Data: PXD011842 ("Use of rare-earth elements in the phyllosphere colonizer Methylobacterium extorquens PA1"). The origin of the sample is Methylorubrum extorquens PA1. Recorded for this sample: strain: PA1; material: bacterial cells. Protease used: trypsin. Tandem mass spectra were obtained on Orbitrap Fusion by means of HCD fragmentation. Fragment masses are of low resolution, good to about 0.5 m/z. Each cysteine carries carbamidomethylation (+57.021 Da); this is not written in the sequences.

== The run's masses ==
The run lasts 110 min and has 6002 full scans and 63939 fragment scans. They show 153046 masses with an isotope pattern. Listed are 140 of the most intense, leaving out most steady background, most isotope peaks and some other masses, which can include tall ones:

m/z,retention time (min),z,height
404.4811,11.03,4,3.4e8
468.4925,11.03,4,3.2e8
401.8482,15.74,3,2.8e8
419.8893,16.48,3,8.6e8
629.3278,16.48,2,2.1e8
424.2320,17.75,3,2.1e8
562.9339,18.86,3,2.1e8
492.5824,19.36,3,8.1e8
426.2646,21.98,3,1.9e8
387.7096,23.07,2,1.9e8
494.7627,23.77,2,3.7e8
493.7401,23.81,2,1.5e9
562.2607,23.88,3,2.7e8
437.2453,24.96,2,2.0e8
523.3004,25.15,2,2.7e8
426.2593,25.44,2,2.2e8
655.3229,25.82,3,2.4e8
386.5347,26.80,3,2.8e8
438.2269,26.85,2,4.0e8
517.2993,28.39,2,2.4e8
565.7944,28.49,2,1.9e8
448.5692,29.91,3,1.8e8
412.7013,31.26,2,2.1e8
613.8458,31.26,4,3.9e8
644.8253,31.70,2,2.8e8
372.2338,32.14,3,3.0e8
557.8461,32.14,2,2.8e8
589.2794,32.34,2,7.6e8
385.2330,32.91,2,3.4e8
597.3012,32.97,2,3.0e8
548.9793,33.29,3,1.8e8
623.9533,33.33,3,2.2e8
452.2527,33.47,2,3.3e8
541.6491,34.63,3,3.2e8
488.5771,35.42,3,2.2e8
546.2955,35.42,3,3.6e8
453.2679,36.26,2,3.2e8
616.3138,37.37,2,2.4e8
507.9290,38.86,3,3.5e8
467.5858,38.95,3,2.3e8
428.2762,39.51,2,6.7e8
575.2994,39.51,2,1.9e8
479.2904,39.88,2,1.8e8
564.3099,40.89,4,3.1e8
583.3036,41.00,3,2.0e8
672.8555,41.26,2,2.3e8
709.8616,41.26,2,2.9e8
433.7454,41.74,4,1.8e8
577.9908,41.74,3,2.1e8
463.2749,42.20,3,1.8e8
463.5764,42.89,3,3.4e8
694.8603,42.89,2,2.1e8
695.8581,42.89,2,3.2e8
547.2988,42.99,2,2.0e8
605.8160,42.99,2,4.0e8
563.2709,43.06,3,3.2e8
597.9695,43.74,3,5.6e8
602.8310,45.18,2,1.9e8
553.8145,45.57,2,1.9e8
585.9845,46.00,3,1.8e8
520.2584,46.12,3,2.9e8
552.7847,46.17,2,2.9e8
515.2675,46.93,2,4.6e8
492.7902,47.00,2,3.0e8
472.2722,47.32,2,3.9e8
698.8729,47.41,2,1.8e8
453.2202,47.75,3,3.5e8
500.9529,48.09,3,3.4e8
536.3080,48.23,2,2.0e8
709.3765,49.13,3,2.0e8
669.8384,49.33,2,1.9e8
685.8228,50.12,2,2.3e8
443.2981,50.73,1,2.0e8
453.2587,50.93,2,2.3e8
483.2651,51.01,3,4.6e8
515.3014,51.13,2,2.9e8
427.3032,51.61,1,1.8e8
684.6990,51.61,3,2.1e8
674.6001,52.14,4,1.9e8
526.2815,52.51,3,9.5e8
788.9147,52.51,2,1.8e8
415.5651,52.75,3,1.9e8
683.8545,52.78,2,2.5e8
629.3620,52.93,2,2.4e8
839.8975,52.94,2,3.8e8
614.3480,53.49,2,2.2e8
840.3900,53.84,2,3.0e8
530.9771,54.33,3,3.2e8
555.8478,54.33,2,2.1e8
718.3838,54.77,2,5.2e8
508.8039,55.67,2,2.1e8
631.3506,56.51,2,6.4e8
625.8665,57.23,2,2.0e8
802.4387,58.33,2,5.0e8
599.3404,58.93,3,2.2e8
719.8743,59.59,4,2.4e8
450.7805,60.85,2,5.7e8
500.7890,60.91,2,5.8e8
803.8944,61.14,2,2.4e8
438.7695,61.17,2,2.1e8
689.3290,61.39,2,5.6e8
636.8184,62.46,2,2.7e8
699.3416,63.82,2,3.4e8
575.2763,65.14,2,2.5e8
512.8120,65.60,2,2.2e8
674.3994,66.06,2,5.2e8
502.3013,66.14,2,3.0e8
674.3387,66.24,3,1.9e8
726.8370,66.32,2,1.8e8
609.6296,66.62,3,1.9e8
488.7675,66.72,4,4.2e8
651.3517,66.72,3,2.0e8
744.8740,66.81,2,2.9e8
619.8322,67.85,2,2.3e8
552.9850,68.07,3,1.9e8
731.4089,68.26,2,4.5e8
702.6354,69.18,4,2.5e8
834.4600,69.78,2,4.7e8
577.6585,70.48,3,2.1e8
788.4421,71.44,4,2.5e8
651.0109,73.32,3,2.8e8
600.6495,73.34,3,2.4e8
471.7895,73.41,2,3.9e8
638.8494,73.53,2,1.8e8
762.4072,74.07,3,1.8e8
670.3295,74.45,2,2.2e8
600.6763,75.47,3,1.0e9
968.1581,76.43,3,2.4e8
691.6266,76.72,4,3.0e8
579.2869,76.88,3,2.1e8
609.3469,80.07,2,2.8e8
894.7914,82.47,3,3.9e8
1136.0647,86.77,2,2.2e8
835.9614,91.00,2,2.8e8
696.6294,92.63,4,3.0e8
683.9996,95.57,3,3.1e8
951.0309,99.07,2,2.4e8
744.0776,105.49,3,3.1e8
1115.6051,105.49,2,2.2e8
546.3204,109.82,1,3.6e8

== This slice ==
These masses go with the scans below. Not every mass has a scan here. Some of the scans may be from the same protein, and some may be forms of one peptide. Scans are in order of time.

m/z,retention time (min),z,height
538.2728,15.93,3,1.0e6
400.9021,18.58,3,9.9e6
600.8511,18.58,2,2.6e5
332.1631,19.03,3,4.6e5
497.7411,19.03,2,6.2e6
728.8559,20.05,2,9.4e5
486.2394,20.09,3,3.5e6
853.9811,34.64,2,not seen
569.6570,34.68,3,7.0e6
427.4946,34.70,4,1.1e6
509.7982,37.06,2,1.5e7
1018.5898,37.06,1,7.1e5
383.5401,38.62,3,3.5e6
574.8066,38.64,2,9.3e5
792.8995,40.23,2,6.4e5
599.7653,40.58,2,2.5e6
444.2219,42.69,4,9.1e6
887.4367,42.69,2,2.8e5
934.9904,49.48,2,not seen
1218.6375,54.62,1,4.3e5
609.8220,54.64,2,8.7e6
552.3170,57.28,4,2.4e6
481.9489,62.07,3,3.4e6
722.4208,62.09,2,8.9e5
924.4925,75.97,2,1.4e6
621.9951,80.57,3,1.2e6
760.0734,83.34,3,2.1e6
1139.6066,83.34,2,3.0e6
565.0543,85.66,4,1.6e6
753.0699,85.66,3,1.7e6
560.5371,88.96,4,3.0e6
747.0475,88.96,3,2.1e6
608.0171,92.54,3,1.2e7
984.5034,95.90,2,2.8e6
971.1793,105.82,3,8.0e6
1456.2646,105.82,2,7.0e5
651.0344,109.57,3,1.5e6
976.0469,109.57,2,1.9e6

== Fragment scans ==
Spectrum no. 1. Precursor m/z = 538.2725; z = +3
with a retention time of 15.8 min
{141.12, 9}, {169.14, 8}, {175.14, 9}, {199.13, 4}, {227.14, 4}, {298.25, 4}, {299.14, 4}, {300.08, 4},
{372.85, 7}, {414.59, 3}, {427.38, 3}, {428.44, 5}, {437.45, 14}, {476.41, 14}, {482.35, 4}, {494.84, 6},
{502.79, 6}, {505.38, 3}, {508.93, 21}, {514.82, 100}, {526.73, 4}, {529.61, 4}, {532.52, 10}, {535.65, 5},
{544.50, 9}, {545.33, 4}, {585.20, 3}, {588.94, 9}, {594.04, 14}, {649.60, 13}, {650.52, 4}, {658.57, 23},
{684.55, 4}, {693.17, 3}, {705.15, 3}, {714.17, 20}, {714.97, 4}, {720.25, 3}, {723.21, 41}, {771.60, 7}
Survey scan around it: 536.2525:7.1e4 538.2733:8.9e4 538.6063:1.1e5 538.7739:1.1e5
Call: APEEVVDEQRERR, probability 99%
From: Valine--tRNA ligase (valS, A0AAX3WGP4, Methylorubrum extorquens)
Fragment assignments: 141.12 is a2, 169.14 is b2, 175.14 is y1, 298.25 is b3, 372.85 is y5^2+, 427.38 is b4, 437.45 is y6^2+, 494.84 is y7^2+, 514.82 is y12^3+, 532.52 is precursor-18^3+, 544.50 is y8^2+, 594.04 is y9^2+, 649.60 is y10-18^2+, 658.57 is y10^2+, 714.17 is y11-18^2+, 723.21 is y11^2+, 771.60 is y12^2+

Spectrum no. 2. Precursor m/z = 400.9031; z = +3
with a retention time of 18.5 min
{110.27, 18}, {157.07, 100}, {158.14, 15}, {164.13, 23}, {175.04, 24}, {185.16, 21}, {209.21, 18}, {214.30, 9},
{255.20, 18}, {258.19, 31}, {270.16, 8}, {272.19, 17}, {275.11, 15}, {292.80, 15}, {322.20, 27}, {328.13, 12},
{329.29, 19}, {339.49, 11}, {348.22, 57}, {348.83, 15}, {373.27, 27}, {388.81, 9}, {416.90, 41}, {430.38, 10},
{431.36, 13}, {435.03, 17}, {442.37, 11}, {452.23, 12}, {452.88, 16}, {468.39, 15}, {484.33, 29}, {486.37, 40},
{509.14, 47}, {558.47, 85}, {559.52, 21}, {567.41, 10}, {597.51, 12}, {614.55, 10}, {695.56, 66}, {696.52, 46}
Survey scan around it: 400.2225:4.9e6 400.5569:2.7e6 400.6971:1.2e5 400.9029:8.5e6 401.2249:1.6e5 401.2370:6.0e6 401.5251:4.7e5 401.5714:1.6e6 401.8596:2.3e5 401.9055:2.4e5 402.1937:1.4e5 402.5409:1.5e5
Call: ALLAHHGAALAR, probability 99%
From: Homoserine dehydrogenase (KEC54_11305, A0AAX3WKY6, Methylorubrum extorquens)
Fragment assignments: 110.27 is immonium H, 157.07 is a2 or y1-18, 175.04 is y1, 185.16 is b2, 258.19 is b8^3+, 322.20 is b6^2+, 348.22 is y7^2+, 416.90 is y8^2+, 430.38 is y4, 452.23 is y9^2+, 484.33 is y5-17, 509.14 is y10^2+, 558.47 is y6, 559.52 is y6 13C, 695.56 is y7

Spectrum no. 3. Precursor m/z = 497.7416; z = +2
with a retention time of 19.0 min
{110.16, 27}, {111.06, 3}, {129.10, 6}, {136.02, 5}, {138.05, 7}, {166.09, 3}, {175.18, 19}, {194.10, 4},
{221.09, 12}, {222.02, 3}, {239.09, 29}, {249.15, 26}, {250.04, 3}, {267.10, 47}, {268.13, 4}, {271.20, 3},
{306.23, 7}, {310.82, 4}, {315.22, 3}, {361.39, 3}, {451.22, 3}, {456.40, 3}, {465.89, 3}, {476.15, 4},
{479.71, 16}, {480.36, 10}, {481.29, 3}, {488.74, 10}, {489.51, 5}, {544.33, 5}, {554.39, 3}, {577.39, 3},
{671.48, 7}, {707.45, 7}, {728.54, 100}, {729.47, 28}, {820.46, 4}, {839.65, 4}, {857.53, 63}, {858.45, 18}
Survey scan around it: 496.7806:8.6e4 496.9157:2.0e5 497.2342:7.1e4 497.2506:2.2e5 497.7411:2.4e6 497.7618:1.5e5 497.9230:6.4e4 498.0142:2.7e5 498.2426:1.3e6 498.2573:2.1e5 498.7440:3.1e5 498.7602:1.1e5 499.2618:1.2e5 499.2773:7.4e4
Call: HEGGYYIR, probability 99%
From: Homoserine dehydrogenase (KEC54_11305, A0AAX3WKY6, Methylorubrum extorquens)
Fragment assignments: 175.18 is y1, 239.09 is a2, 249.15 is b2-18, 267.10 is b2, 271.20 is y2-17, 306.23 is b3-18, 451.22 is y3, 488.74 is precursor-18^2+, 544.33 is b5, 671.48 is y5, 707.45 is b6, 728.54 is y6, 729.47 is y6 13C, 820.46 is b7, 857.53 is y7, 858.45 is y7 13C

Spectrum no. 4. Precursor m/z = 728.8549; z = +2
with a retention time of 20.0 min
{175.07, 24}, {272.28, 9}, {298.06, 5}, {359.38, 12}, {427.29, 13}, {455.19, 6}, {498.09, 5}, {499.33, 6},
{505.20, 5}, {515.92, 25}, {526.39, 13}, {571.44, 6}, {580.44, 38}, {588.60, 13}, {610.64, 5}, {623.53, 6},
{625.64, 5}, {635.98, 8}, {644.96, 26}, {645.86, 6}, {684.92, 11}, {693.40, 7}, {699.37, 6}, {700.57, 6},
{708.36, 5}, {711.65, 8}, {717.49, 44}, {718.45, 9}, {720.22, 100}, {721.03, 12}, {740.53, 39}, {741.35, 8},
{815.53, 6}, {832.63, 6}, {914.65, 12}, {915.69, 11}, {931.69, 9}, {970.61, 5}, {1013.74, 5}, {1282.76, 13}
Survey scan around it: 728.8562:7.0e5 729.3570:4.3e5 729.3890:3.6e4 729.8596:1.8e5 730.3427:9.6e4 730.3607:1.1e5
Relative to scan 1, this peptide measures about 156.10 Da lighter. The peaks in common include scan 1's b4 and y1. Shifted by that mass, divided by the ion's charge: scan 1's y9^2+ to 515.92 (y8^2+ here), y10^2+ to 580.44 (y9^2+ here), y11^2+ to 644.96 (y10^2+ here), y12^2+ to 693.40 (y11^2+ here).
Call: APEEVVDEQRER, probability 99%
From: Valine--tRNA ligase (valS, A0AAX3WGP4, Methylorubrum extorquens)
Fragment assignments: 175.07 is y1, 427.29 is b4, 515.92 is y8^2+, 526.39 is b5, 580.44 is y9^2+, 588.60 is y4, 625.64 is b6, 635.98 is y10-18^2+, 644.96 is y10^2+, 693.40 is y11^2+, 717.49 is y5, 718.45 is y5 13C, 720.22 is precursor-18^2+, 740.53 is b7, 741.35 is b7 13C, 815.53 is y6-17, 832.63 is y6, 914.65 is y7-17, 931.69 is y7, 1013.74 is y8-17, 1282.76 is b11

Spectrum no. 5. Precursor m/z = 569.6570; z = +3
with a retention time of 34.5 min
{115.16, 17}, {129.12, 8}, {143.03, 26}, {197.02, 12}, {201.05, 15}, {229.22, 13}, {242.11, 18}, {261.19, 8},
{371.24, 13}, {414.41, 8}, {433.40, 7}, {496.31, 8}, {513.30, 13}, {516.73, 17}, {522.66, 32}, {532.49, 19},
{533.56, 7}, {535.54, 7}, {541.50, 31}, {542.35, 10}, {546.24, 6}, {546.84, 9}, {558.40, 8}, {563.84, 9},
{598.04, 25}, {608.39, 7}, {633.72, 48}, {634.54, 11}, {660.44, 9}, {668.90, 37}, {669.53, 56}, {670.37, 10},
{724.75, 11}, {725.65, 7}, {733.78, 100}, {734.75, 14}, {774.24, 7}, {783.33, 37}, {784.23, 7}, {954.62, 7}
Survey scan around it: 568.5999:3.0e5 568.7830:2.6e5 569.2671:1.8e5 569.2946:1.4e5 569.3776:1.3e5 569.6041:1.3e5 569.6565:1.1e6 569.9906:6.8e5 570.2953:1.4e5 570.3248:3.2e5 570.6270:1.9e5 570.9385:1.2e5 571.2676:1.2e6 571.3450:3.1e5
Call: AAVEAALGAGKHVVTANK, probability 99%
From: Homoserine dehydrogenase (KEC54_11305, A0AAX3WKY6, Methylorubrum extorquens)
Fragment assignments: 115.16 is a2, 129.12 is y1-18, 143.03 is b2, 242.11 is b3, 261.19 is y2, 371.24 is b4, 433.40 is y4, 513.30 is b6, 522.66 is y16^3+, 532.49 is y5 or y11-18^2+, 541.50 is y11^2+, 546.24 is y17^3+, 563.84 is precursor-18^3+, 598.04 is y12^2+, 608.39 is b7-18, 633.72 is y13^2+, 668.90 is y14^2+, 733.78 is y15^2+, 774.24 is y16-18^2+, 783.33 is y16^2+

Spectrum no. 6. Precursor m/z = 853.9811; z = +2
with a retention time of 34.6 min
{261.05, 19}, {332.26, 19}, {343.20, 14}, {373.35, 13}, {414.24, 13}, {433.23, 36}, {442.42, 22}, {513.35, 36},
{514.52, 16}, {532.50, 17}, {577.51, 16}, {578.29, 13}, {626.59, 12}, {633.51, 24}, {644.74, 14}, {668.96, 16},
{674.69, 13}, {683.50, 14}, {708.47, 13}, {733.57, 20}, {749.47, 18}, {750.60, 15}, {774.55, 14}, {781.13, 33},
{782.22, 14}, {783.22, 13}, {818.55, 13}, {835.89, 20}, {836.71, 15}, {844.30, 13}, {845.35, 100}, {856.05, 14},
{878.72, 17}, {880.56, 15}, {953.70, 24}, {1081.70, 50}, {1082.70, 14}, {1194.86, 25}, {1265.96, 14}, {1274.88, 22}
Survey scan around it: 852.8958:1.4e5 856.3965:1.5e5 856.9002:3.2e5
The same neutral mass as scan 5, at another charge and at about the same time. Recurring here: scan 5's b6, y4, y13^2+, y14^2+ and y15^2+.
Call: AAVEAALGAGKHVVTANK, probability 99%
From: Homoserine dehydrogenase (KEC54_11305, A0AAX3WKY6, Methylorubrum extorquens)
Fragment assignments: 332.26 is y3, 433.23 is y4, 442.42 is b5, 513.35 is b6, 514.52 is b6 13C, 532.50 is y5, 626.59 is b7, 633.51 is y13^2+, 668.96 is y14^2+, 683.50 is b8, 733.57 is y15^2+, 781.13 is b17^2+, 818.55 is y17^2+, 845.35 is precursor-18^2+, 878.72 is y8-18, 953.70 is y9, 1081.70 is y11, 1082.70 is y11 13C, 1194.86 is y12, 1265.96 is y13, 1274.88 is b14

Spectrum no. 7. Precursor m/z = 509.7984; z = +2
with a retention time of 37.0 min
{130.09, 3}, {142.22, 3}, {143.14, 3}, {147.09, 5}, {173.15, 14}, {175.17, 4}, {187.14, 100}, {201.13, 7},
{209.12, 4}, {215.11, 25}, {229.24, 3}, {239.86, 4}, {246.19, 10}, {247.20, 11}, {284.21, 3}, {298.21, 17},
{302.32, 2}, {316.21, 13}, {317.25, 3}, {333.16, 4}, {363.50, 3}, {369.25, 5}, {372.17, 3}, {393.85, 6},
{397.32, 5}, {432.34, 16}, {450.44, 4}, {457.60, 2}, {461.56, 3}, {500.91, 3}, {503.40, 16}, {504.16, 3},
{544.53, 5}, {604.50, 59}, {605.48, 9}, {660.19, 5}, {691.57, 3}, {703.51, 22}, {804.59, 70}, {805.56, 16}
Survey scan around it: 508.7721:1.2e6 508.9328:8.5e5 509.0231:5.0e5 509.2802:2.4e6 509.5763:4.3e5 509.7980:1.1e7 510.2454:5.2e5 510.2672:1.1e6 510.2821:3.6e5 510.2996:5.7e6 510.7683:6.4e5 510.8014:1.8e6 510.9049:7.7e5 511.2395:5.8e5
Call: TITVTAVSAR, probability 99%
From: Homoserine dehydrogenase (KEC54_11305, A0AAX3WKY6, Methylorubrum extorquens)
Fragment assignments: 175.17 is y1, 187.14 is a2, 215.11 is b2, 229.24 is y2-17, 246.19 is y2, 298.21 is b3-18, 316.21 is b3, 333.16 is y3, 397.32 is b4-18, 432.34 is y4, 500.91 is precursor-18^2+, 503.40 is y5, 604.50 is y6, 605.48 is y6 13C, 703.51 is y7, 804.59 is y8, 805.56 is y8 13C

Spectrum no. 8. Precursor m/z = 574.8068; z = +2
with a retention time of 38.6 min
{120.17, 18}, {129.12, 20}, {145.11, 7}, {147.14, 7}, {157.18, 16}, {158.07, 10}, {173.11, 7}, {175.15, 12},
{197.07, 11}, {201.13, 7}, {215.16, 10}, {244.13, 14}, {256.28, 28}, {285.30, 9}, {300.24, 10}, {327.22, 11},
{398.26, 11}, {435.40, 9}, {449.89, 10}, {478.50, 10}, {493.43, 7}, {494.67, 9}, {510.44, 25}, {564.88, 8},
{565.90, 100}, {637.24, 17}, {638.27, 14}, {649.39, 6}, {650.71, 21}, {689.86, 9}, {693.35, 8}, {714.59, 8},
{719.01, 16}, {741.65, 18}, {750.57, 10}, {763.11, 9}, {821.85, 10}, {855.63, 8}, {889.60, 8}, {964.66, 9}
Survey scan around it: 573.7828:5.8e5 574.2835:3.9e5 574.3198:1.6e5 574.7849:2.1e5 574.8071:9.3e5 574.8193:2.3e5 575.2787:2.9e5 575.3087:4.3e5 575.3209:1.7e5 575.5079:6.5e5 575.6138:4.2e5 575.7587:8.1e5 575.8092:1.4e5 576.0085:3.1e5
Call: ELGREEFLR, probability 98%
From: Valine--tRNA ligase (valS, A0AAX3WGP4, Methylorubrum extorquens)
Fragment assignments: 120.17 is immonium F, 157.18 is y1-18, 175.15 is y1, 215.16 is a2, 300.24 is b3, 435.40 is y3, 510.44 is y8^2+, 565.90 is precursor-18^2+, 693.35 is y5, 714.59 is b6, 889.60 is y7-17

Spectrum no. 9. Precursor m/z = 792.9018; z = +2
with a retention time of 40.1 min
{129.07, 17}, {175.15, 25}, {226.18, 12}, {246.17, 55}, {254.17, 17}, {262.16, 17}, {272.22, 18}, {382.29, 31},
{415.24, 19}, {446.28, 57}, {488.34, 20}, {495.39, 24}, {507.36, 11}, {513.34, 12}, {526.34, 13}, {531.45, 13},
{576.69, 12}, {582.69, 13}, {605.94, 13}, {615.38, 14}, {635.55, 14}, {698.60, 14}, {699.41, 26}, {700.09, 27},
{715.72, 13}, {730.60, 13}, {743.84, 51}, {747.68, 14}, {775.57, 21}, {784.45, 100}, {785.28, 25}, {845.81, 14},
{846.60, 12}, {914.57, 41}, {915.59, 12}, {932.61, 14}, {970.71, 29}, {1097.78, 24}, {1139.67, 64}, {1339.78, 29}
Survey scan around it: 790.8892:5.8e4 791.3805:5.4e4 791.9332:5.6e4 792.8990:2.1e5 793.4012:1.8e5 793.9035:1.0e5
Call: NGCRPINVLDAEAR, probability 90%
From: Valine--tRNA ligase (valS, A0AAX3WGP4, Methylorubrum extorquens)
Fragment assignments: 175.15 is y1, 246.17 is y2, 446.28 is y4, 488.34 is b4, 605.94 is b11^2+, 698.60 is b6 or y12-18^2+, 1097.78 is y10, 1139.67 is b10, 1339.78 is b12

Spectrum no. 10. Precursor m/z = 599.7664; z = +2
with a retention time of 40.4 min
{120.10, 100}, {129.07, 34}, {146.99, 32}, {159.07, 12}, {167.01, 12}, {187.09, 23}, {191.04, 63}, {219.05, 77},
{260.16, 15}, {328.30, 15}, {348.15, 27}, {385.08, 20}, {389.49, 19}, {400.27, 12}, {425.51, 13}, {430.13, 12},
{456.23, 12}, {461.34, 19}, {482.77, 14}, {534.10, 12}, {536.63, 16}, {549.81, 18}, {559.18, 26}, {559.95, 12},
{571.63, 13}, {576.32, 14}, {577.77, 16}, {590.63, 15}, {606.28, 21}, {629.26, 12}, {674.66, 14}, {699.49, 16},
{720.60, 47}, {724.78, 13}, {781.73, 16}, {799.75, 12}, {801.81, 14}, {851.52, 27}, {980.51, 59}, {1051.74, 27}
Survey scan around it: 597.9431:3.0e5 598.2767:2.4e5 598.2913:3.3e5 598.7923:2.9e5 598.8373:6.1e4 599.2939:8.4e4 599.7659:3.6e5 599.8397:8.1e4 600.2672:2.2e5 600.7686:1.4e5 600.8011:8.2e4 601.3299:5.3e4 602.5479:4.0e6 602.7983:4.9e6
Call: FAEMNGCELK, probability 99%
From: Valine--tRNA ligase (valS, A0AAX3WGP4, Methylorubrum extorquens)
Fragment assignments: 129.07 is y1-18, 146.99 is y1, 191.04 is a2, 219.05 is b2, 260.16 is y2, 348.15 is b3, 389.49 is y3, 461.34 is b4-18, 576.32 is b5-17, 590.63 is precursor-18^2+, 606.28 is y5, 720.60 is y6, 851.52 is y7, 980.51 is y8, 1051.74 is y9

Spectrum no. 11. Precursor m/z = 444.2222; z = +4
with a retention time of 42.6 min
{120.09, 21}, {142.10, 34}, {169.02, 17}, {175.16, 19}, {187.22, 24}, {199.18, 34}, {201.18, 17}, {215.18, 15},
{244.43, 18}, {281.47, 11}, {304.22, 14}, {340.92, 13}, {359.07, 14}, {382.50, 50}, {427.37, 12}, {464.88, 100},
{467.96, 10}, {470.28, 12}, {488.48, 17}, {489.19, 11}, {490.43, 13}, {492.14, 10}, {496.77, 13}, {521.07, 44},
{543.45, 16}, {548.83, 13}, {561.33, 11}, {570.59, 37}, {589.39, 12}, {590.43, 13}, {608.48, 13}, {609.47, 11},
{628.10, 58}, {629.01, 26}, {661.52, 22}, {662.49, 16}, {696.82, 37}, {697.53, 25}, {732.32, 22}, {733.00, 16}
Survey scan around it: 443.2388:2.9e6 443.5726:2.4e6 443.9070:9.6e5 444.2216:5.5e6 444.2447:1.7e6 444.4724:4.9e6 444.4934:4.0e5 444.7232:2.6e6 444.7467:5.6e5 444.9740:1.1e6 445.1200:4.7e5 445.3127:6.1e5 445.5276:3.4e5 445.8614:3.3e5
Call: ITPAHDFNDFEVGRR, probability 99%
From: Valine--tRNA ligase (valS, A0AAX3WGP4, Methylorubrum extorquens)
Fragment assignments: 120.09 is immonium F, 175.16 is y1, 187.22 is a2, 215.18 is b2, 244.43 is y4^2+, 464.88 is y11^3+, 470.28 is y4-17, 496.77 is y8^2+, 521.07 is y13^3+, 570.59 is y9^2+, 628.10 is y10^2+, 696.82 is y11^2+, 732.32 is y12^2+

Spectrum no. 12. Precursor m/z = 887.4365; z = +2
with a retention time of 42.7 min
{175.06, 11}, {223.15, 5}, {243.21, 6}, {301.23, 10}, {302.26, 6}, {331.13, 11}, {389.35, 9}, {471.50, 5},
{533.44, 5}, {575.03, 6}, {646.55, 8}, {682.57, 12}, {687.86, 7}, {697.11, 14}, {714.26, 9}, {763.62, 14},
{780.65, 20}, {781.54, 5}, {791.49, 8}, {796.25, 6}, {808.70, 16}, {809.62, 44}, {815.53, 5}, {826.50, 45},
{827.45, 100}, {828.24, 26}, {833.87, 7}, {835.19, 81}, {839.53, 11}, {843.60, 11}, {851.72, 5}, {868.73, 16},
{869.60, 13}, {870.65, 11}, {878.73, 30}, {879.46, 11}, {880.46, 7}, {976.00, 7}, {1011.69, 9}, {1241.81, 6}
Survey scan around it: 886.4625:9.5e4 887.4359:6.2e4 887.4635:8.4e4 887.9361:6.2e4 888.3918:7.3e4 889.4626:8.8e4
Call: ITPAHDFNDFEVGRR, probability 90%
From: Valine--tRNA ligase (valS, A0AAX3WGP4, Methylorubrum extorquens)
Fragment assignments: 175.06 is y1, 331.13 is y2, 763.62 is y6, 780.65 is y13^2+, 1011.69 is b9

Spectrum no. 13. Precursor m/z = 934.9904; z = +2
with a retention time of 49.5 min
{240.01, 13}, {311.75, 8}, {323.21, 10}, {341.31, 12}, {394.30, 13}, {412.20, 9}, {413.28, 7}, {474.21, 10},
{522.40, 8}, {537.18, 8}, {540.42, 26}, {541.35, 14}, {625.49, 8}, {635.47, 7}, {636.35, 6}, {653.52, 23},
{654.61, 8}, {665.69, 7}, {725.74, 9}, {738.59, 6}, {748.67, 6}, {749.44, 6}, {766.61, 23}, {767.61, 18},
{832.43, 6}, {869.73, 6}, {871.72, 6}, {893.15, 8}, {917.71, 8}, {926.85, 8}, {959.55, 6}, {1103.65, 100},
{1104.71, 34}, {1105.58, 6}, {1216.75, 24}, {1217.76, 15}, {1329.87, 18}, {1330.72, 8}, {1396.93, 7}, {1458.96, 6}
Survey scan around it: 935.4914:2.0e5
Call: PAATAQILPSSSEAAPTTR, probability 90%
From: Putative transcriptional regulator, TetR family (Modular protein) (TK0001_4486, A0A2N9AUY7, Methylorubrum extorquens)
Fragment assignments: 323.21 is b4-18, 341.31 is b4, 394.30 is b5-18, 412.20 is b5, 474.21 is y4, 522.40 is b6-18, 540.42 is b6, 625.49 is a7, 635.47 is b7-18, 653.52 is b7, 654.61 is b7 13C, 665.69 is y13^2+, 738.59 is a8, 748.67 is b8-18, 749.44 is b8-17, 766.61 is b8, 832.43 is y8, 1103.65 is y11, 1104.71 is y11 13C, 1216.75 is y12, 1217.76 is y12 13C, 1329.87 is y13, 1330.72 is y13 13C

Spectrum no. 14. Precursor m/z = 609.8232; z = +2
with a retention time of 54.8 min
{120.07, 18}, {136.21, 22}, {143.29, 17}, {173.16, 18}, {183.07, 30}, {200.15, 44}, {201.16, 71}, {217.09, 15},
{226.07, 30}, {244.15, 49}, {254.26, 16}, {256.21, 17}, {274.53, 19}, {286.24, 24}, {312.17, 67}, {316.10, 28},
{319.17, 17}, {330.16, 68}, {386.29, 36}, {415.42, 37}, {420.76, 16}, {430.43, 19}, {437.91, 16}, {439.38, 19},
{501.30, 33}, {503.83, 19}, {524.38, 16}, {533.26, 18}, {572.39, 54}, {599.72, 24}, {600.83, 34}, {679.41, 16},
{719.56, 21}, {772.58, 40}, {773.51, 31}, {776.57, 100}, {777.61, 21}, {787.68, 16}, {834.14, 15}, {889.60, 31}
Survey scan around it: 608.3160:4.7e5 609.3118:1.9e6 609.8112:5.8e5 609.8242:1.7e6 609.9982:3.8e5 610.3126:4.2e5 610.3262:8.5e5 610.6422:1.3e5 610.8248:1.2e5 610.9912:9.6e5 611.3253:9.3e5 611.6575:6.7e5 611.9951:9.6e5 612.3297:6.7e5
Call: LSEIGFADAAPK, probability 99%
From: Valine--tRNA ligase (valS, A0AAX3WGP4, Methylorubrum extorquens)
Fragment assignments: 120.07 is immonium F, 173.16 is a2, 183.07 is b2-18, 201.16 is b2, 244.15 is y2, 312.17 is b3-18, 330.16 is b3, 386.29 is y4, 501.30 is y5, 572.39 is y6, 600.83 is precursor-18^2+, 719.56 is y7, 776.57 is y8, 777.61 is y8 13C, 889.60 is y9

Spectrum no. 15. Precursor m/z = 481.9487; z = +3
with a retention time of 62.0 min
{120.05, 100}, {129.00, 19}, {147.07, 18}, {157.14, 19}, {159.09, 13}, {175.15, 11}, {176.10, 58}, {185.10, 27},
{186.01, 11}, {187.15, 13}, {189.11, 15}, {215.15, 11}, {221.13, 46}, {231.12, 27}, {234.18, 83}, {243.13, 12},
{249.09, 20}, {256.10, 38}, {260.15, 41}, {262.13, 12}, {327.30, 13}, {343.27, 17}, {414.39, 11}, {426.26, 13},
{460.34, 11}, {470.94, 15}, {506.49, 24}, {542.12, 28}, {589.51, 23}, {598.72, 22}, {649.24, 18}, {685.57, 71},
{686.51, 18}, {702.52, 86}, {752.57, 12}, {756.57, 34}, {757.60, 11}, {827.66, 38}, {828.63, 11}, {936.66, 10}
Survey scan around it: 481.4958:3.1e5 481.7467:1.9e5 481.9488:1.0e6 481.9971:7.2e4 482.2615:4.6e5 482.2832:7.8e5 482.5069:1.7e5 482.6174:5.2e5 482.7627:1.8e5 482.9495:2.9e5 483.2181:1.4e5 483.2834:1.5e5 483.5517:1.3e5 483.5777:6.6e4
Call: FTLAALAAPGRDIK, probability 99%
From: Valine--tRNA ligase (valS, A0AAX3WGP4, Methylorubrum extorquens)
Fragment assignments: 120.05 is immonium F, 147.07 is y1, 221.13 is a2, 231.12 is b2-18, 243.13 is y2-17, 249.09 is b2, 260.15 is y2, 343.27 is y6^2+, 414.39 is y8^2+, 470.94 is y9^2+, 506.49 is y10^2+, 542.12 is y11^2+, 589.51 is y12-18^2+ or a6, 598.72 is y12^2+, 649.24 is y13^2+ or b13^2+, 685.57 is y6, 686.51 is y6 13C, 756.57 is y7, 757.60 is y7 13C, 827.66 is y8, 828.63 is y8 13C

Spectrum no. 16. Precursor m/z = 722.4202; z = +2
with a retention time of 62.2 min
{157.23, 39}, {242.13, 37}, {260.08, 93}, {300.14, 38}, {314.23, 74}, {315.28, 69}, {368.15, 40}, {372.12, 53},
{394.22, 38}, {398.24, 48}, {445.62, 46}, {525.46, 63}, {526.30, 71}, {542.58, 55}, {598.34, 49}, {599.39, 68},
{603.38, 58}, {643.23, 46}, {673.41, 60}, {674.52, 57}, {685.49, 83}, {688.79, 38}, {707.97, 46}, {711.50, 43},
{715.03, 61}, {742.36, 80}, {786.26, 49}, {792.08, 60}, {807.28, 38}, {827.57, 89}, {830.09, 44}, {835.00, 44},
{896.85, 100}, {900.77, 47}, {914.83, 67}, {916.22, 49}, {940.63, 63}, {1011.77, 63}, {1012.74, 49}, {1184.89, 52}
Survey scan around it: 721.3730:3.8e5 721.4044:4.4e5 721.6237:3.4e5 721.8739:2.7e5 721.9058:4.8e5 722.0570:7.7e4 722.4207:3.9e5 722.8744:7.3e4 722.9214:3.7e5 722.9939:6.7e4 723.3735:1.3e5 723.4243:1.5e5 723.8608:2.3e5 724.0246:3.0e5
The same neutral mass as scan 15, in a different charge state and at about the same time. The peaks in common include that scan's y2, y6, y8 and y12^2+.
Call: FTLAALAAPGRDIK, probability 99%
From: Valine--tRNA ligase (valS, A0AAX3WGP4, Methylorubrum extorquens)
Fragment assignments: 260.08 is y2, 598.34 is y12^2+, 599.39 is b6-18, 685.49 is y6, 827.57 is y8, 940.63 is y9, 1011.77 is y10, 1012.74 is y10 13C, 1184.89 is b12

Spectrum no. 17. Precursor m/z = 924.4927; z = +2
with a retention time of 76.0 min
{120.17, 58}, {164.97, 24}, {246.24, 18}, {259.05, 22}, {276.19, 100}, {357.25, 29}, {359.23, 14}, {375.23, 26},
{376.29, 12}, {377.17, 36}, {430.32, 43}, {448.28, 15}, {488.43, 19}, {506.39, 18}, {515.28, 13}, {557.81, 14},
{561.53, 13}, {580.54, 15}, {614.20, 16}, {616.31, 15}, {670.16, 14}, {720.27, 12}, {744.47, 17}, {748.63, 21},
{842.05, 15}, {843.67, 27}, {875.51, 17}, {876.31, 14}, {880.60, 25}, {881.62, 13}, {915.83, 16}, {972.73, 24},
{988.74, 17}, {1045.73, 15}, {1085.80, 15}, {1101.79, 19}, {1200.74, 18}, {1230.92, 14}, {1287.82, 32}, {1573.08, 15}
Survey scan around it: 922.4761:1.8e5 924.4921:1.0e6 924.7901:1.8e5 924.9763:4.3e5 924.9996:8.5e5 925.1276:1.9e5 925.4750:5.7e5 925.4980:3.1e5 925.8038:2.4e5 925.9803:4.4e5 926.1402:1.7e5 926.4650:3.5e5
Call: FQTAISDLEVQQIEVK, probability 99%
From: Valine--tRNA ligase (valS, A0AAX3WGP4, Methylorubrum extorquens)
Fragment assignments: 246.24 is y2, 259.05 is b2-17, 276.19 is b2, 357.25 is y3-18, 359.23 is b3-18, 375.23 is y3, 377.17 is b3, 430.32 is b4-18, 448.28 is b4, 488.43 is y4, 561.53 is b5, 616.31 is y5, 744.47 is y6, 842.05 is y15-18^2+, 843.67 is y7, 915.83 is precursor-18^2+, 972.73 is y8, 1085.80 is y9, 1200.74 is y10, 1287.82 is y11, 1573.08 is y14

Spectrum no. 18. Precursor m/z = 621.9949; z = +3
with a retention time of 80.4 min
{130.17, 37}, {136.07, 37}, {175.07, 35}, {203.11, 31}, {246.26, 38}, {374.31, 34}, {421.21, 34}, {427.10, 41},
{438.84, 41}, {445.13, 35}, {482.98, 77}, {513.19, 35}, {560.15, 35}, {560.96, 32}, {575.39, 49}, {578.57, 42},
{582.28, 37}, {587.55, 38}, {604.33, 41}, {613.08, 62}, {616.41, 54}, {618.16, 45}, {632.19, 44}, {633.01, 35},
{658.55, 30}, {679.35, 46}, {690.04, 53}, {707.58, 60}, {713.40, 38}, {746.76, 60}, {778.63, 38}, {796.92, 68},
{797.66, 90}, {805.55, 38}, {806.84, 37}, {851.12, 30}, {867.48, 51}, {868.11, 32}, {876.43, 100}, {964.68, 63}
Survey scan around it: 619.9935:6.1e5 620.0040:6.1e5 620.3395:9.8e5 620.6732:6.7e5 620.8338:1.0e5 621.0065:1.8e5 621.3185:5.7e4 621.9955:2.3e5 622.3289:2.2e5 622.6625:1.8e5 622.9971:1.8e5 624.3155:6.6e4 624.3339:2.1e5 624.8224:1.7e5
Call: LGTTIDDAIGEAFDKVAK, probability 99%
From: tRNA N6-adenosine threonylcarbamoyltransferase (tsaD, A9W0N8, Methylorubrum extorquens)
Fragment assignments: 482.98 is y9^2+, 616.41 is precursor-18^3+, 690.04 is y13^2+, 707.58 is y6, 746.76 is y14^2+, 778.63 is y7, 796.92 is y15^2+, 876.43 is y17^2+, 964.68 is y9

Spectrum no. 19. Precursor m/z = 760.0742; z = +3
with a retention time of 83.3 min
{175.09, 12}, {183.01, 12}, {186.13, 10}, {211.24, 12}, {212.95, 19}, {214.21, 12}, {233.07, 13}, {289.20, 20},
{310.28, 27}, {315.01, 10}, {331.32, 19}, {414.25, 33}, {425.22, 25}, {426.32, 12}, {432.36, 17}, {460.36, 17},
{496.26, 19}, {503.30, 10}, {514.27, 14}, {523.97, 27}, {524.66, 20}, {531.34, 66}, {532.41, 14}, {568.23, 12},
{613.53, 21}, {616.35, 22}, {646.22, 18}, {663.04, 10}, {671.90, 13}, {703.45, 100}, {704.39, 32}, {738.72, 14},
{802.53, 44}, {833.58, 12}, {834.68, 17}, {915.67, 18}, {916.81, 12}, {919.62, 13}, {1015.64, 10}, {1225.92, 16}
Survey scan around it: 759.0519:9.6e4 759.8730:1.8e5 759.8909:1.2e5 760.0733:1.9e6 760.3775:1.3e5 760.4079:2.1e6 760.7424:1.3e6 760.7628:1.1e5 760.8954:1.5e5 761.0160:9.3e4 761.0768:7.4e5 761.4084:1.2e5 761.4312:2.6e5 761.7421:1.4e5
Call: SETNVPAGAQVPLVLVGADEGVR, probability 90%
From: Valine--tRNA ligase (valS, A0AAX3WGP4, Methylorubrum extorquens)
Fragment assignments: 175.09 is y1, 331.32 is y3, 414.25 is b4-18 or b9^2+, 432.36 is b4, 460.36 is y4, 503.30 is a5, 514.27 is b5-17, 531.34 is b5, 532.41 is b5 13C, 703.45 is y7, 704.39 is y7 13C, 802.53 is y8, 915.67 is y9, 916.81 is y9 13C

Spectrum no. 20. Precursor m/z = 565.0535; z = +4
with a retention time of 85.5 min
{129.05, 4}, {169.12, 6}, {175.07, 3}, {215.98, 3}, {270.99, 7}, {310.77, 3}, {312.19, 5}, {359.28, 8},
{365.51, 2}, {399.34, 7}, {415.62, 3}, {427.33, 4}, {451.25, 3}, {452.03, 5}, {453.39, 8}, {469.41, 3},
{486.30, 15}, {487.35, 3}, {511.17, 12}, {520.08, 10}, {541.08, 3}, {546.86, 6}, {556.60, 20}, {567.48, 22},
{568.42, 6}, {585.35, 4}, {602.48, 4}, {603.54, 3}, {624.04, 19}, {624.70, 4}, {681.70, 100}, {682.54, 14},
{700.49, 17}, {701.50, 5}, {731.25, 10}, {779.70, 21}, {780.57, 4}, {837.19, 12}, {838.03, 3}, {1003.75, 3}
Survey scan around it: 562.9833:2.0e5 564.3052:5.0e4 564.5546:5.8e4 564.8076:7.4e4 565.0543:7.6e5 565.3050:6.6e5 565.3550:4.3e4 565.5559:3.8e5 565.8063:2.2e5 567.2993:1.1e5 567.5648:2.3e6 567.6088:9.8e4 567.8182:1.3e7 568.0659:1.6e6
Call: SKGNVVDPVDLIDRFGADALR, probability 99%
From: Valine--tRNA ligase (valS, A0AAX3WGP4, Methylorubrum extorquens)
Fragment assignments: 175.07 is y1, 215.98 is b2, 359.28 is y3, 399.34 is b8^2+, 453.39 is y8^2+, 469.41 is b5-17, 486.30 is b5, 487.35 is b5 13C, 511.17 is y9^2+, 520.08 is y14^3+, 567.48 is y10^2+, 602.48 is y6, 624.04 is y11^2+, 681.70 is y12^2+ or y19^3+, 700.49 is b7, 701.50 is b7 13C, 731.25 is y13^2+, 779.70 is y14^2+, 837.19 is y15^2+

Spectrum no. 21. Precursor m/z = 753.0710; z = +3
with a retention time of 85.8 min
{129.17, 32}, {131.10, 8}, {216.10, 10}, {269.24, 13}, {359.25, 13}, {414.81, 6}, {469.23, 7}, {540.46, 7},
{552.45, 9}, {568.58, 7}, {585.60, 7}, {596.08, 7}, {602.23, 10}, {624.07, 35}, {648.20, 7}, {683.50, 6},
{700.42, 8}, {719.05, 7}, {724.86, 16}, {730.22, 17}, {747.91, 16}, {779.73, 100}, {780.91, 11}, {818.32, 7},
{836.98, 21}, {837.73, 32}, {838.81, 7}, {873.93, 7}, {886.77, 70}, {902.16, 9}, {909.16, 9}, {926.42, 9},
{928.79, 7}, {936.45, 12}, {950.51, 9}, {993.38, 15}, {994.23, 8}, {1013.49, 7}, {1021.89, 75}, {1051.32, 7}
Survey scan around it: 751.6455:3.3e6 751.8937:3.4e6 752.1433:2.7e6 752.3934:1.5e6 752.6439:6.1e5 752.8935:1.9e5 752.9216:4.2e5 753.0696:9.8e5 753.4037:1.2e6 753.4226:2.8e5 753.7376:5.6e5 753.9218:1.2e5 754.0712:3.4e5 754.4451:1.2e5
The same neutral mass as scan 20, at another charge and at about the same time. Recurring here: scan 20's b2, b7, y3, y6, y11^2+, y14^2+ and y15^2+.
Call: SKGNVVDPVDLIDRFGADALR, probability 90%
From: Valine--tRNA ligase (valS, A0AAX3WGP4, Methylorubrum extorquens)
Fragment assignments: 216.10 is b2, 359.25 is y3, 469.23 is b5-17, 602.23 is y6, 624.07 is y11^2+, 700.42 is b7, 779.73 is y14^2+, 836.98 is y15^2+, 886.77 is y16^2+, 936.45 is y17^2+, 993.38 is y18^2+ or b10-18, 1021.89 is y19^2+

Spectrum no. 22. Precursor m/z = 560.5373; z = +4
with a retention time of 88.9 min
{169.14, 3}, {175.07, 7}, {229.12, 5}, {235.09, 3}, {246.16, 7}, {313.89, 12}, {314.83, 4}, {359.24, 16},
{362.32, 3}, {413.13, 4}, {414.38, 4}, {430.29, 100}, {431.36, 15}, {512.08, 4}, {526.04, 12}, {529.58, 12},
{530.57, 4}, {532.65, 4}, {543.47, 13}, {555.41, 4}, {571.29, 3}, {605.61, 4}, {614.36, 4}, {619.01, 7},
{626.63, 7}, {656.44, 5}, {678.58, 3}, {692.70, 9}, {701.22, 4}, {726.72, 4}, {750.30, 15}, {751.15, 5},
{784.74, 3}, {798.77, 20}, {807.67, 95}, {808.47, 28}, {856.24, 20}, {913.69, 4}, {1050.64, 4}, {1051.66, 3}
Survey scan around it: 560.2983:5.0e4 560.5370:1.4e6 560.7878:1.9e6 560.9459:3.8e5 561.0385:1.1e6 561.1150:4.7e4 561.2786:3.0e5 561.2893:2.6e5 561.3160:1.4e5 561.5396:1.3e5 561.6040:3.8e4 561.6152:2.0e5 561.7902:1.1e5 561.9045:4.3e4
Call: DRGVDLSGLHWFDDPVALAR, probability 99%
From: Homoserine dehydrogenase (KEC54_11305, A0AAX3WKY6, Methylorubrum extorquens)
Fragment assignments: 175.07 is y1, 229.12 is y2-17, 246.16 is y2, 313.89 is y6^2+, 359.24 is y3, 430.29 is y4, 431.36 is y4 13C, 526.04 is b10^2+, 529.58 is y5, 530.57 is y5 13C, 543.47 is b5, 619.01 is b11^2+, 626.63 is y6, 656.44 is b6, 692.70 is b12^2+, 750.30 is b13^2+, 798.77 is b14-18^2+ or b14-17^2+, 807.67 is b14^2+, 856.24 is b15^2+, 913.69 is b9, 1050.64 is b10, 1051.66 is b10 13C

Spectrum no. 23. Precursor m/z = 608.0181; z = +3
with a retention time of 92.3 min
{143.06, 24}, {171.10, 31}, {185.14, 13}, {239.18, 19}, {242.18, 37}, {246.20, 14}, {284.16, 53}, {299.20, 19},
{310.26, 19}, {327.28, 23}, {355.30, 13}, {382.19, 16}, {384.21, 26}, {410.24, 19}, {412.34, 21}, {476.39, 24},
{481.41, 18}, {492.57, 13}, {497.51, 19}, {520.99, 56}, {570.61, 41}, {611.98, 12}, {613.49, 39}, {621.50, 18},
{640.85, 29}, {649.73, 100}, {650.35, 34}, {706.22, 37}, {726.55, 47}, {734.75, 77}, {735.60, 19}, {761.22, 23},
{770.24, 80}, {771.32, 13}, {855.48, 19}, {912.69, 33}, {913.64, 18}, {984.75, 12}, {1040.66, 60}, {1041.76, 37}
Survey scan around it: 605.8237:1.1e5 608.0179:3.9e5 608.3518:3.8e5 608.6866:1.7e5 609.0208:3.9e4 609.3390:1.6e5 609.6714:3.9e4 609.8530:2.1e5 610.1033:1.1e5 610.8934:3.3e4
Call: LGIAGLGTVGASVLHMVAR, probability 99%
From: Homoserine dehydrogenase (KEC54_11305, A0AAX3WKY6, Methylorubrum extorquens)
Fragment assignments: 171.10 is b2, 246.20 is y2, 284.16 is b3, 327.28 is y3-18 or a4, 355.30 is b4, 412.34 is b5, 476.39 is y4, 492.57 is y9^2+, 497.51 is a6, 520.99 is y10^2+, 570.61 is y11^2+, 611.98 is y12-18^2+, 613.49 is y5, 649.73 is y13^2+, 706.22 is y14^2+, 726.55 is y6, 734.75 is y15^2+, 761.22 is y16-18^2+, 770.24 is y16^2+, 855.48 is y18^2+, 912.69 is y8, 913.64 is y8 13C, 1040.66 is y10, 1041.76 is y10 13C

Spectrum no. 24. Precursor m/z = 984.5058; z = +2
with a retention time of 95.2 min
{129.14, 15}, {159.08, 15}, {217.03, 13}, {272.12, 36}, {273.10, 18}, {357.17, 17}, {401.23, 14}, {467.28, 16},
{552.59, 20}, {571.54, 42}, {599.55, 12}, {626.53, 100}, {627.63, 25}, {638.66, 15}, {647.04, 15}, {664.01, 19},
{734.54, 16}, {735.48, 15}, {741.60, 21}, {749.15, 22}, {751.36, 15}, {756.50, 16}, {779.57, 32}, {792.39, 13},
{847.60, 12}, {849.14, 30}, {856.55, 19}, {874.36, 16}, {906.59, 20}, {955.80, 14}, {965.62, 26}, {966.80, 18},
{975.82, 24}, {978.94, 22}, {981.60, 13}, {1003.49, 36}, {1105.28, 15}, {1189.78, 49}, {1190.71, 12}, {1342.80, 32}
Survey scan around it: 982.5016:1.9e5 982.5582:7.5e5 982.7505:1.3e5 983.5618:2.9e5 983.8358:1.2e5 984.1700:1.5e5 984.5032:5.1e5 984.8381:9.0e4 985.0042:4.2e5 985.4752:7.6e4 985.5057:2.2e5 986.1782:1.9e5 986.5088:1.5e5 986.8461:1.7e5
Against scan 22, the neutral mass is about 271.12 Da lighter. Shared peaks include that scan's y6. Shifted by that mass: that scan's b5 to 272.12 (b3 here), b10 to 779.57 (b8 here).
Call: GVDLSGLHWFDDPVALAR, probability 99%
From: Homoserine dehydrogenase (KEC54_11305, A0AAX3WKY6, Methylorubrum extorquens)
Fragment assignments: 129.14 is a2, 159.08 is immonium W, 272.12 is b3, 626.53 is y6, 627.63 is y6 13C, 664.01 is y11^2+, 741.60 is y7, 749.15 is y13^2+, 779.57 is b8, 792.39 is y14^2+, 849.14 is y15^2+, 856.55 is y8, 906.59 is y16^2+, 965.62 is b9, 966.80 is b9 13C, 975.82 is precursor-18^2+, 1003.49 is y9, 1189.78 is y10, 1190.71 is y10 13C, 1342.80 is b12

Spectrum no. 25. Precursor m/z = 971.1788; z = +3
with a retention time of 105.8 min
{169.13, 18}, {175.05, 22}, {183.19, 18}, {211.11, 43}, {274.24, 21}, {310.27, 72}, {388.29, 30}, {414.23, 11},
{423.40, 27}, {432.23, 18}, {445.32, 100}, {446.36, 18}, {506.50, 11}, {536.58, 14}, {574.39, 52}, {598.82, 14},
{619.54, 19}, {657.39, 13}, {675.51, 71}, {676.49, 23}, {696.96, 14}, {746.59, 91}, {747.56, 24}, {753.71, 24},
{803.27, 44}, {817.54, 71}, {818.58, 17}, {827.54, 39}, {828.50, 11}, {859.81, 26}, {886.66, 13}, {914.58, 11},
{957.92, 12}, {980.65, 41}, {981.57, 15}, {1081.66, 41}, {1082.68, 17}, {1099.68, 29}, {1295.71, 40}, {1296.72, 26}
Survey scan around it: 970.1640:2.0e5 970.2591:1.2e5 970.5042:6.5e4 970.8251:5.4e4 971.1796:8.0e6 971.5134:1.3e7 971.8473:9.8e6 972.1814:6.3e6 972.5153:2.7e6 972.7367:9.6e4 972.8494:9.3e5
Call: AASSDPQGLSGQPVPLVLITYAATEGNVR, probability 99%
From: Homoserine dehydrogenase (KEC54_11305, A0AAX3WKY6, Methylorubrum extorquens)
Fragment assignments: 274.24 is y2, 388.29 is y3, 414.23 is b5-18, 432.23 is b5, 445.32 is y4, 446.36 is y4 13C, 574.39 is y5, 657.39 is b7, 675.51 is y6, 676.49 is y6 13C, 696.96 is b15^2+, 746.59 is y7, 747.56 is y7 13C, 753.71 is b16^2+, 803.27 is b17^2+, 817.54 is y8, 818.58 is y8 13C, 827.54 is b9, 828.50 is b9 13C, 859.81 is b18^2+, 914.58 is b10, 957.92 is b20-18^2+, 980.65 is y9, 981.57 is y9 13C, 1081.66 is y10, 1082.68 is y10 13C, 1099.68 is b12 or y21^2+, 1295.71 is b14, 1296.72 is b14 13C

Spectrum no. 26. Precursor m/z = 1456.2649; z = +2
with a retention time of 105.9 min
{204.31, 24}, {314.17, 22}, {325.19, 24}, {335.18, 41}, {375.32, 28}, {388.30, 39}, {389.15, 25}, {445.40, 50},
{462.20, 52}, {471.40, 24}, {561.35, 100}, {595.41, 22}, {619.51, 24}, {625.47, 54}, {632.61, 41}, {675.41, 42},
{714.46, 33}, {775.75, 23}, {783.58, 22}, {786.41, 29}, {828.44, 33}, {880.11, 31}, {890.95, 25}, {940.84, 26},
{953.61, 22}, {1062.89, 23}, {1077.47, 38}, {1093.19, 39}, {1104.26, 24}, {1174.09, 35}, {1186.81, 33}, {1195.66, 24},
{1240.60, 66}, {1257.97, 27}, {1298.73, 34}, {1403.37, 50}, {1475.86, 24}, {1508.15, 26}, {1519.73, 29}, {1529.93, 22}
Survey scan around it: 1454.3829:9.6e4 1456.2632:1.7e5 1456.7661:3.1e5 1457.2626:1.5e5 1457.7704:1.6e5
Same neutral mass as scan 25, at another charge and at about the same time. Recurring here: that scan's y3, y4 and y6.
Call: AASSDPQGLSGQPVPLVLITYAATEGNVR, probability 60%
From: Homoserine dehydrogenase (KEC54_11305, A0AAX3WKY6, Methylorubrum extorquens), if the peptide is right
Fragment assignments: 388.30 is y3, 445.40 is y4, 675.41 is y6, 714.46 is b8, 953.61 is b11-18, 1240.60 is y24^2+, 1519.73 is y14

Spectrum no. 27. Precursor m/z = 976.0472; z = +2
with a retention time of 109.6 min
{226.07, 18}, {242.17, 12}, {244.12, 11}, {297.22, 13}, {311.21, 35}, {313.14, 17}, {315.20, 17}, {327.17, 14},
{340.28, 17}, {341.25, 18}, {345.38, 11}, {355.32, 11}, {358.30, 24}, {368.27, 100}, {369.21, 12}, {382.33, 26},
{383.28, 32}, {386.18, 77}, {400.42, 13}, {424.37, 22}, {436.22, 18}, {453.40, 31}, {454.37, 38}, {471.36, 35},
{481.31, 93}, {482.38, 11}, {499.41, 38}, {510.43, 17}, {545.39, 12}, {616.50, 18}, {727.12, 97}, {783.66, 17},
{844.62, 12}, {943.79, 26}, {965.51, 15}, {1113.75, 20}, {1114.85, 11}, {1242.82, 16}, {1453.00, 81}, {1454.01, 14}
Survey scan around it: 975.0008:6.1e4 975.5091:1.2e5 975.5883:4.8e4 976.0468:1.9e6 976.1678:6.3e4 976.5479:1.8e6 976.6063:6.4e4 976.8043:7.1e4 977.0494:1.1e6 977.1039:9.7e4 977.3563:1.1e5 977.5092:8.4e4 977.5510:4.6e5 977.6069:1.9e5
Call: GSVAALPLEGIVDLAAEVAR, probability 99%
From: Valine--tRNA ligase (valS, A0AAX3WGP4, Methylorubrum extorquens)
Fragment assignments: 226.07 is b3-18, 244.12 is b3, 297.22 is b4-18, 315.20 is b4, 345.38 is y3, 358.30 is a5, 368.27 is b5-18, 369.21 is b5-18 13C, 386.18 is b5, 471.36 is a6, 481.31 is b6-18, 482.38 is b6-18 13C, 499.41 is b6, 545.39 is y5, 616.50 is y6, 727.12 is y14^2+, 783.66 is y15^2+, 844.62 is y8, 943.79 is y9, 1113.75 is y11, 1114.85 is y11 13C, 1242.82 is y12, 1453.00 is y14, 1454.01 is y14 13C

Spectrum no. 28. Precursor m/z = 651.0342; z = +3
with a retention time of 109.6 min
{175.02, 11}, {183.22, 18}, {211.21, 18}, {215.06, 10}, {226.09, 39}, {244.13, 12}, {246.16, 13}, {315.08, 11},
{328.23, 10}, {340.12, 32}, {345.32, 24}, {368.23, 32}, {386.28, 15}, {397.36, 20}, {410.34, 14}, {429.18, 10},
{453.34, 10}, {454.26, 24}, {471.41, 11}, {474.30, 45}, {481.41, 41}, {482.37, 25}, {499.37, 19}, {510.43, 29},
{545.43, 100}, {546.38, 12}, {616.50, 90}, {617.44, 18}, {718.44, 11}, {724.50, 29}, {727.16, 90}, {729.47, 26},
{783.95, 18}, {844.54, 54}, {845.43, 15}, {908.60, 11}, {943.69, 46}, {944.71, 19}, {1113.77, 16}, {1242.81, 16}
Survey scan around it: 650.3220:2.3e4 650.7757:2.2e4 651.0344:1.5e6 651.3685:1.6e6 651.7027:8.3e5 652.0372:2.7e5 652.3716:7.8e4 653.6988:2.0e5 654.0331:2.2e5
Same neutral mass as scan 27, at another charge and at about the same time. Recurring here: scan 27's y5, y6, y8, y9, y11, y12, y14^2+ and y15^2+.
Call: GSVAALPLEGIVDLAAEVAR, probability 99%
From: Valine--tRNA ligase (valS, A0AAX3WGP4, Methylorubrum extorquens)
Fragment assignments: 244.13 is b3, 246.16 is y2, 328.23 is y3-17, 345.32 is y3, 368.23 is b5-18, 386.28 is b5, 471.41 is a6, 474.30 is y4, 481.41 is b6-18, 499.37 is b6, 545.43 is y5, 546.38 is y5 13C, 616.50 is y6, 617.44 is y6 13C, 727.16 is y14^2+, 729.47 is y7, 783.95 is y15^2+, 844.54 is y8, 845.43 is y8 13C, 943.69 is y9, 944.71 is y9 13C, 1113.77 is y11, 1242.81 is y12

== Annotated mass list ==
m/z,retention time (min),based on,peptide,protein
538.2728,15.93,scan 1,APEEVVDEQRERR,valS
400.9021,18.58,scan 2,ALLAHHGAALAR,Homoserine dehydrogenase (A0AAX3WKY6)
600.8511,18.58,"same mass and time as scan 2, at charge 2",ALLAHHGAALAR,Homoserine dehydrogenase (A0AAX3WKY6)
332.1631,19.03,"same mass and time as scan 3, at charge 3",HEGGYYIR,Homoserine dehydrogenase (A0AAX3WKY6)
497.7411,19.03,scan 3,HEGGYYIR,Homoserine dehydrogenase (A0AAX3WKY6)
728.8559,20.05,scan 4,APEEVVDEQRER,valS
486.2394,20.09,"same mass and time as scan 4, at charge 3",APEEVVDEQRER,valS
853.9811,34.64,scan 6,AAVEAALGAGKHVVTANK,Homoserine dehydrogenase (A0AAX3WKY6)
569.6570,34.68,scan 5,AAVEAALGAGKHVVTANK,Homoserine dehydrogenase (A0AAX3WKY6)
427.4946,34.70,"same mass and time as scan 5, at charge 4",AAVEAALGAGKHVVTANK,Homoserine dehydrogenase (A0AAX3WKY6)
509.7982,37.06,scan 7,TITVTAVSAR,Homoserine dehydrogenase (A0AAX3WKY6)
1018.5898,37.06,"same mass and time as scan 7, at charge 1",TITVTAVSAR,Homoserine dehydrogenase (A0AAX3WKY6)
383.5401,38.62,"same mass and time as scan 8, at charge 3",ELGREEFLR,valS
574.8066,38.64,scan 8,ELGREEFLR,valS
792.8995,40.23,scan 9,NGCRPINVLDAEAR,valS
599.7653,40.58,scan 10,FAEMNGCELK,valS
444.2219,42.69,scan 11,ITPAHDFNDFEVGRR,valS
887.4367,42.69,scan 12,ITPAHDFNDFEVGRR,valS
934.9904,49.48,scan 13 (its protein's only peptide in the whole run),PAATAQILPSSSEAAPTTR,"Putative transcriptional regulator, TetR family (Modular protein) (A0A2N9AUY7) (rests on one peptide)"
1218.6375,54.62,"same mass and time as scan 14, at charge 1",LSEIGFADAAPK,valS
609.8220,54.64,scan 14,LSEIGFADAAPK,valS
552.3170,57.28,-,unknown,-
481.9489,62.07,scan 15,FTLAALAAPGRDIK,valS
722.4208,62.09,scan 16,FTLAALAAPGRDIK,valS
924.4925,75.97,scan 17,FQTAISDLEVQQIEVK,valS
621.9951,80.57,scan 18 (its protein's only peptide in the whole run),LGTTIDDAIGEAFDKVAK,tsaD (rests on one peptide)
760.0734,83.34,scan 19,SETNVPAGAQVPLVLVGADEGVR,valS
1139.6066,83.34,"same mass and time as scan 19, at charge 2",SETNVPAGAQVPLVLVGADEGVR,valS
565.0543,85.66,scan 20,SKGNVVDPVDLIDRFGADALR,valS
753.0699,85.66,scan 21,SKGNVVDPVDLIDRFGADALR,valS
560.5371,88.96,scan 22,DRGVDLSGLHWFDDPVALAR,Homoserine dehydrogenase (A0AAX3WKY6)
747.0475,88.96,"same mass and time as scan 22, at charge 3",DRGVDLSGLHWFDDPVALAR,Homoserine dehydrogenase (A0AAX3WKY6)
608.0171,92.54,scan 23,LGIAGLGTVGASVLHMVAR,Homoserine dehydrogenase (A0AAX3WKY6)
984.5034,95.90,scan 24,GVDLSGLHWFDDPVALAR,Homoserine dehydrogenase (A0AAX3WKY6)
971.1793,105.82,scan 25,AASSDPQGLSGQPVPLVLITYAATEGNVR,Homoserine dehydrogenase (A0AAX3WKY6)
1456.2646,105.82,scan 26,AASSDPQGLSGQPVPLVLITYAATEGNVR (uncertain),"Homoserine dehydrogenase (A0AAX3WKY6), if the peptide is right"
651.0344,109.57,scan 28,GSVAALPLEGIVDLAAEVAR,valS
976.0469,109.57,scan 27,GSVAALPLEGIVDLAAEVAR,valS

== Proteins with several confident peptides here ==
- Scans 1, 4, 8, 9, 10, 11, 12, 14, 15, 16, 17, 19, 20, 21, 27 and 28: 12 peptides of Valine--tRNA ligase (valS, A0AAX3WGP4, Methylorubrum extorquens). These scans cover residues 107-115, 182-197, 280-308, 552-586, 608-617, 769-791, 807-818, 827-846 and 874-886 of its 906 residues.
- Scans 2, 3, 5, 6, 7, 22, 23, 24 and 25: 8 peptides of Homoserine dehydrogenase (KEC54_11305, A0AAX3WKY6, Methylorubrum extorquens). These scans cover residues 7-25, 37-46, 51-70, 90-119, 346-353 and 388-416 of its 440 residues. Scan 26 may belong here too.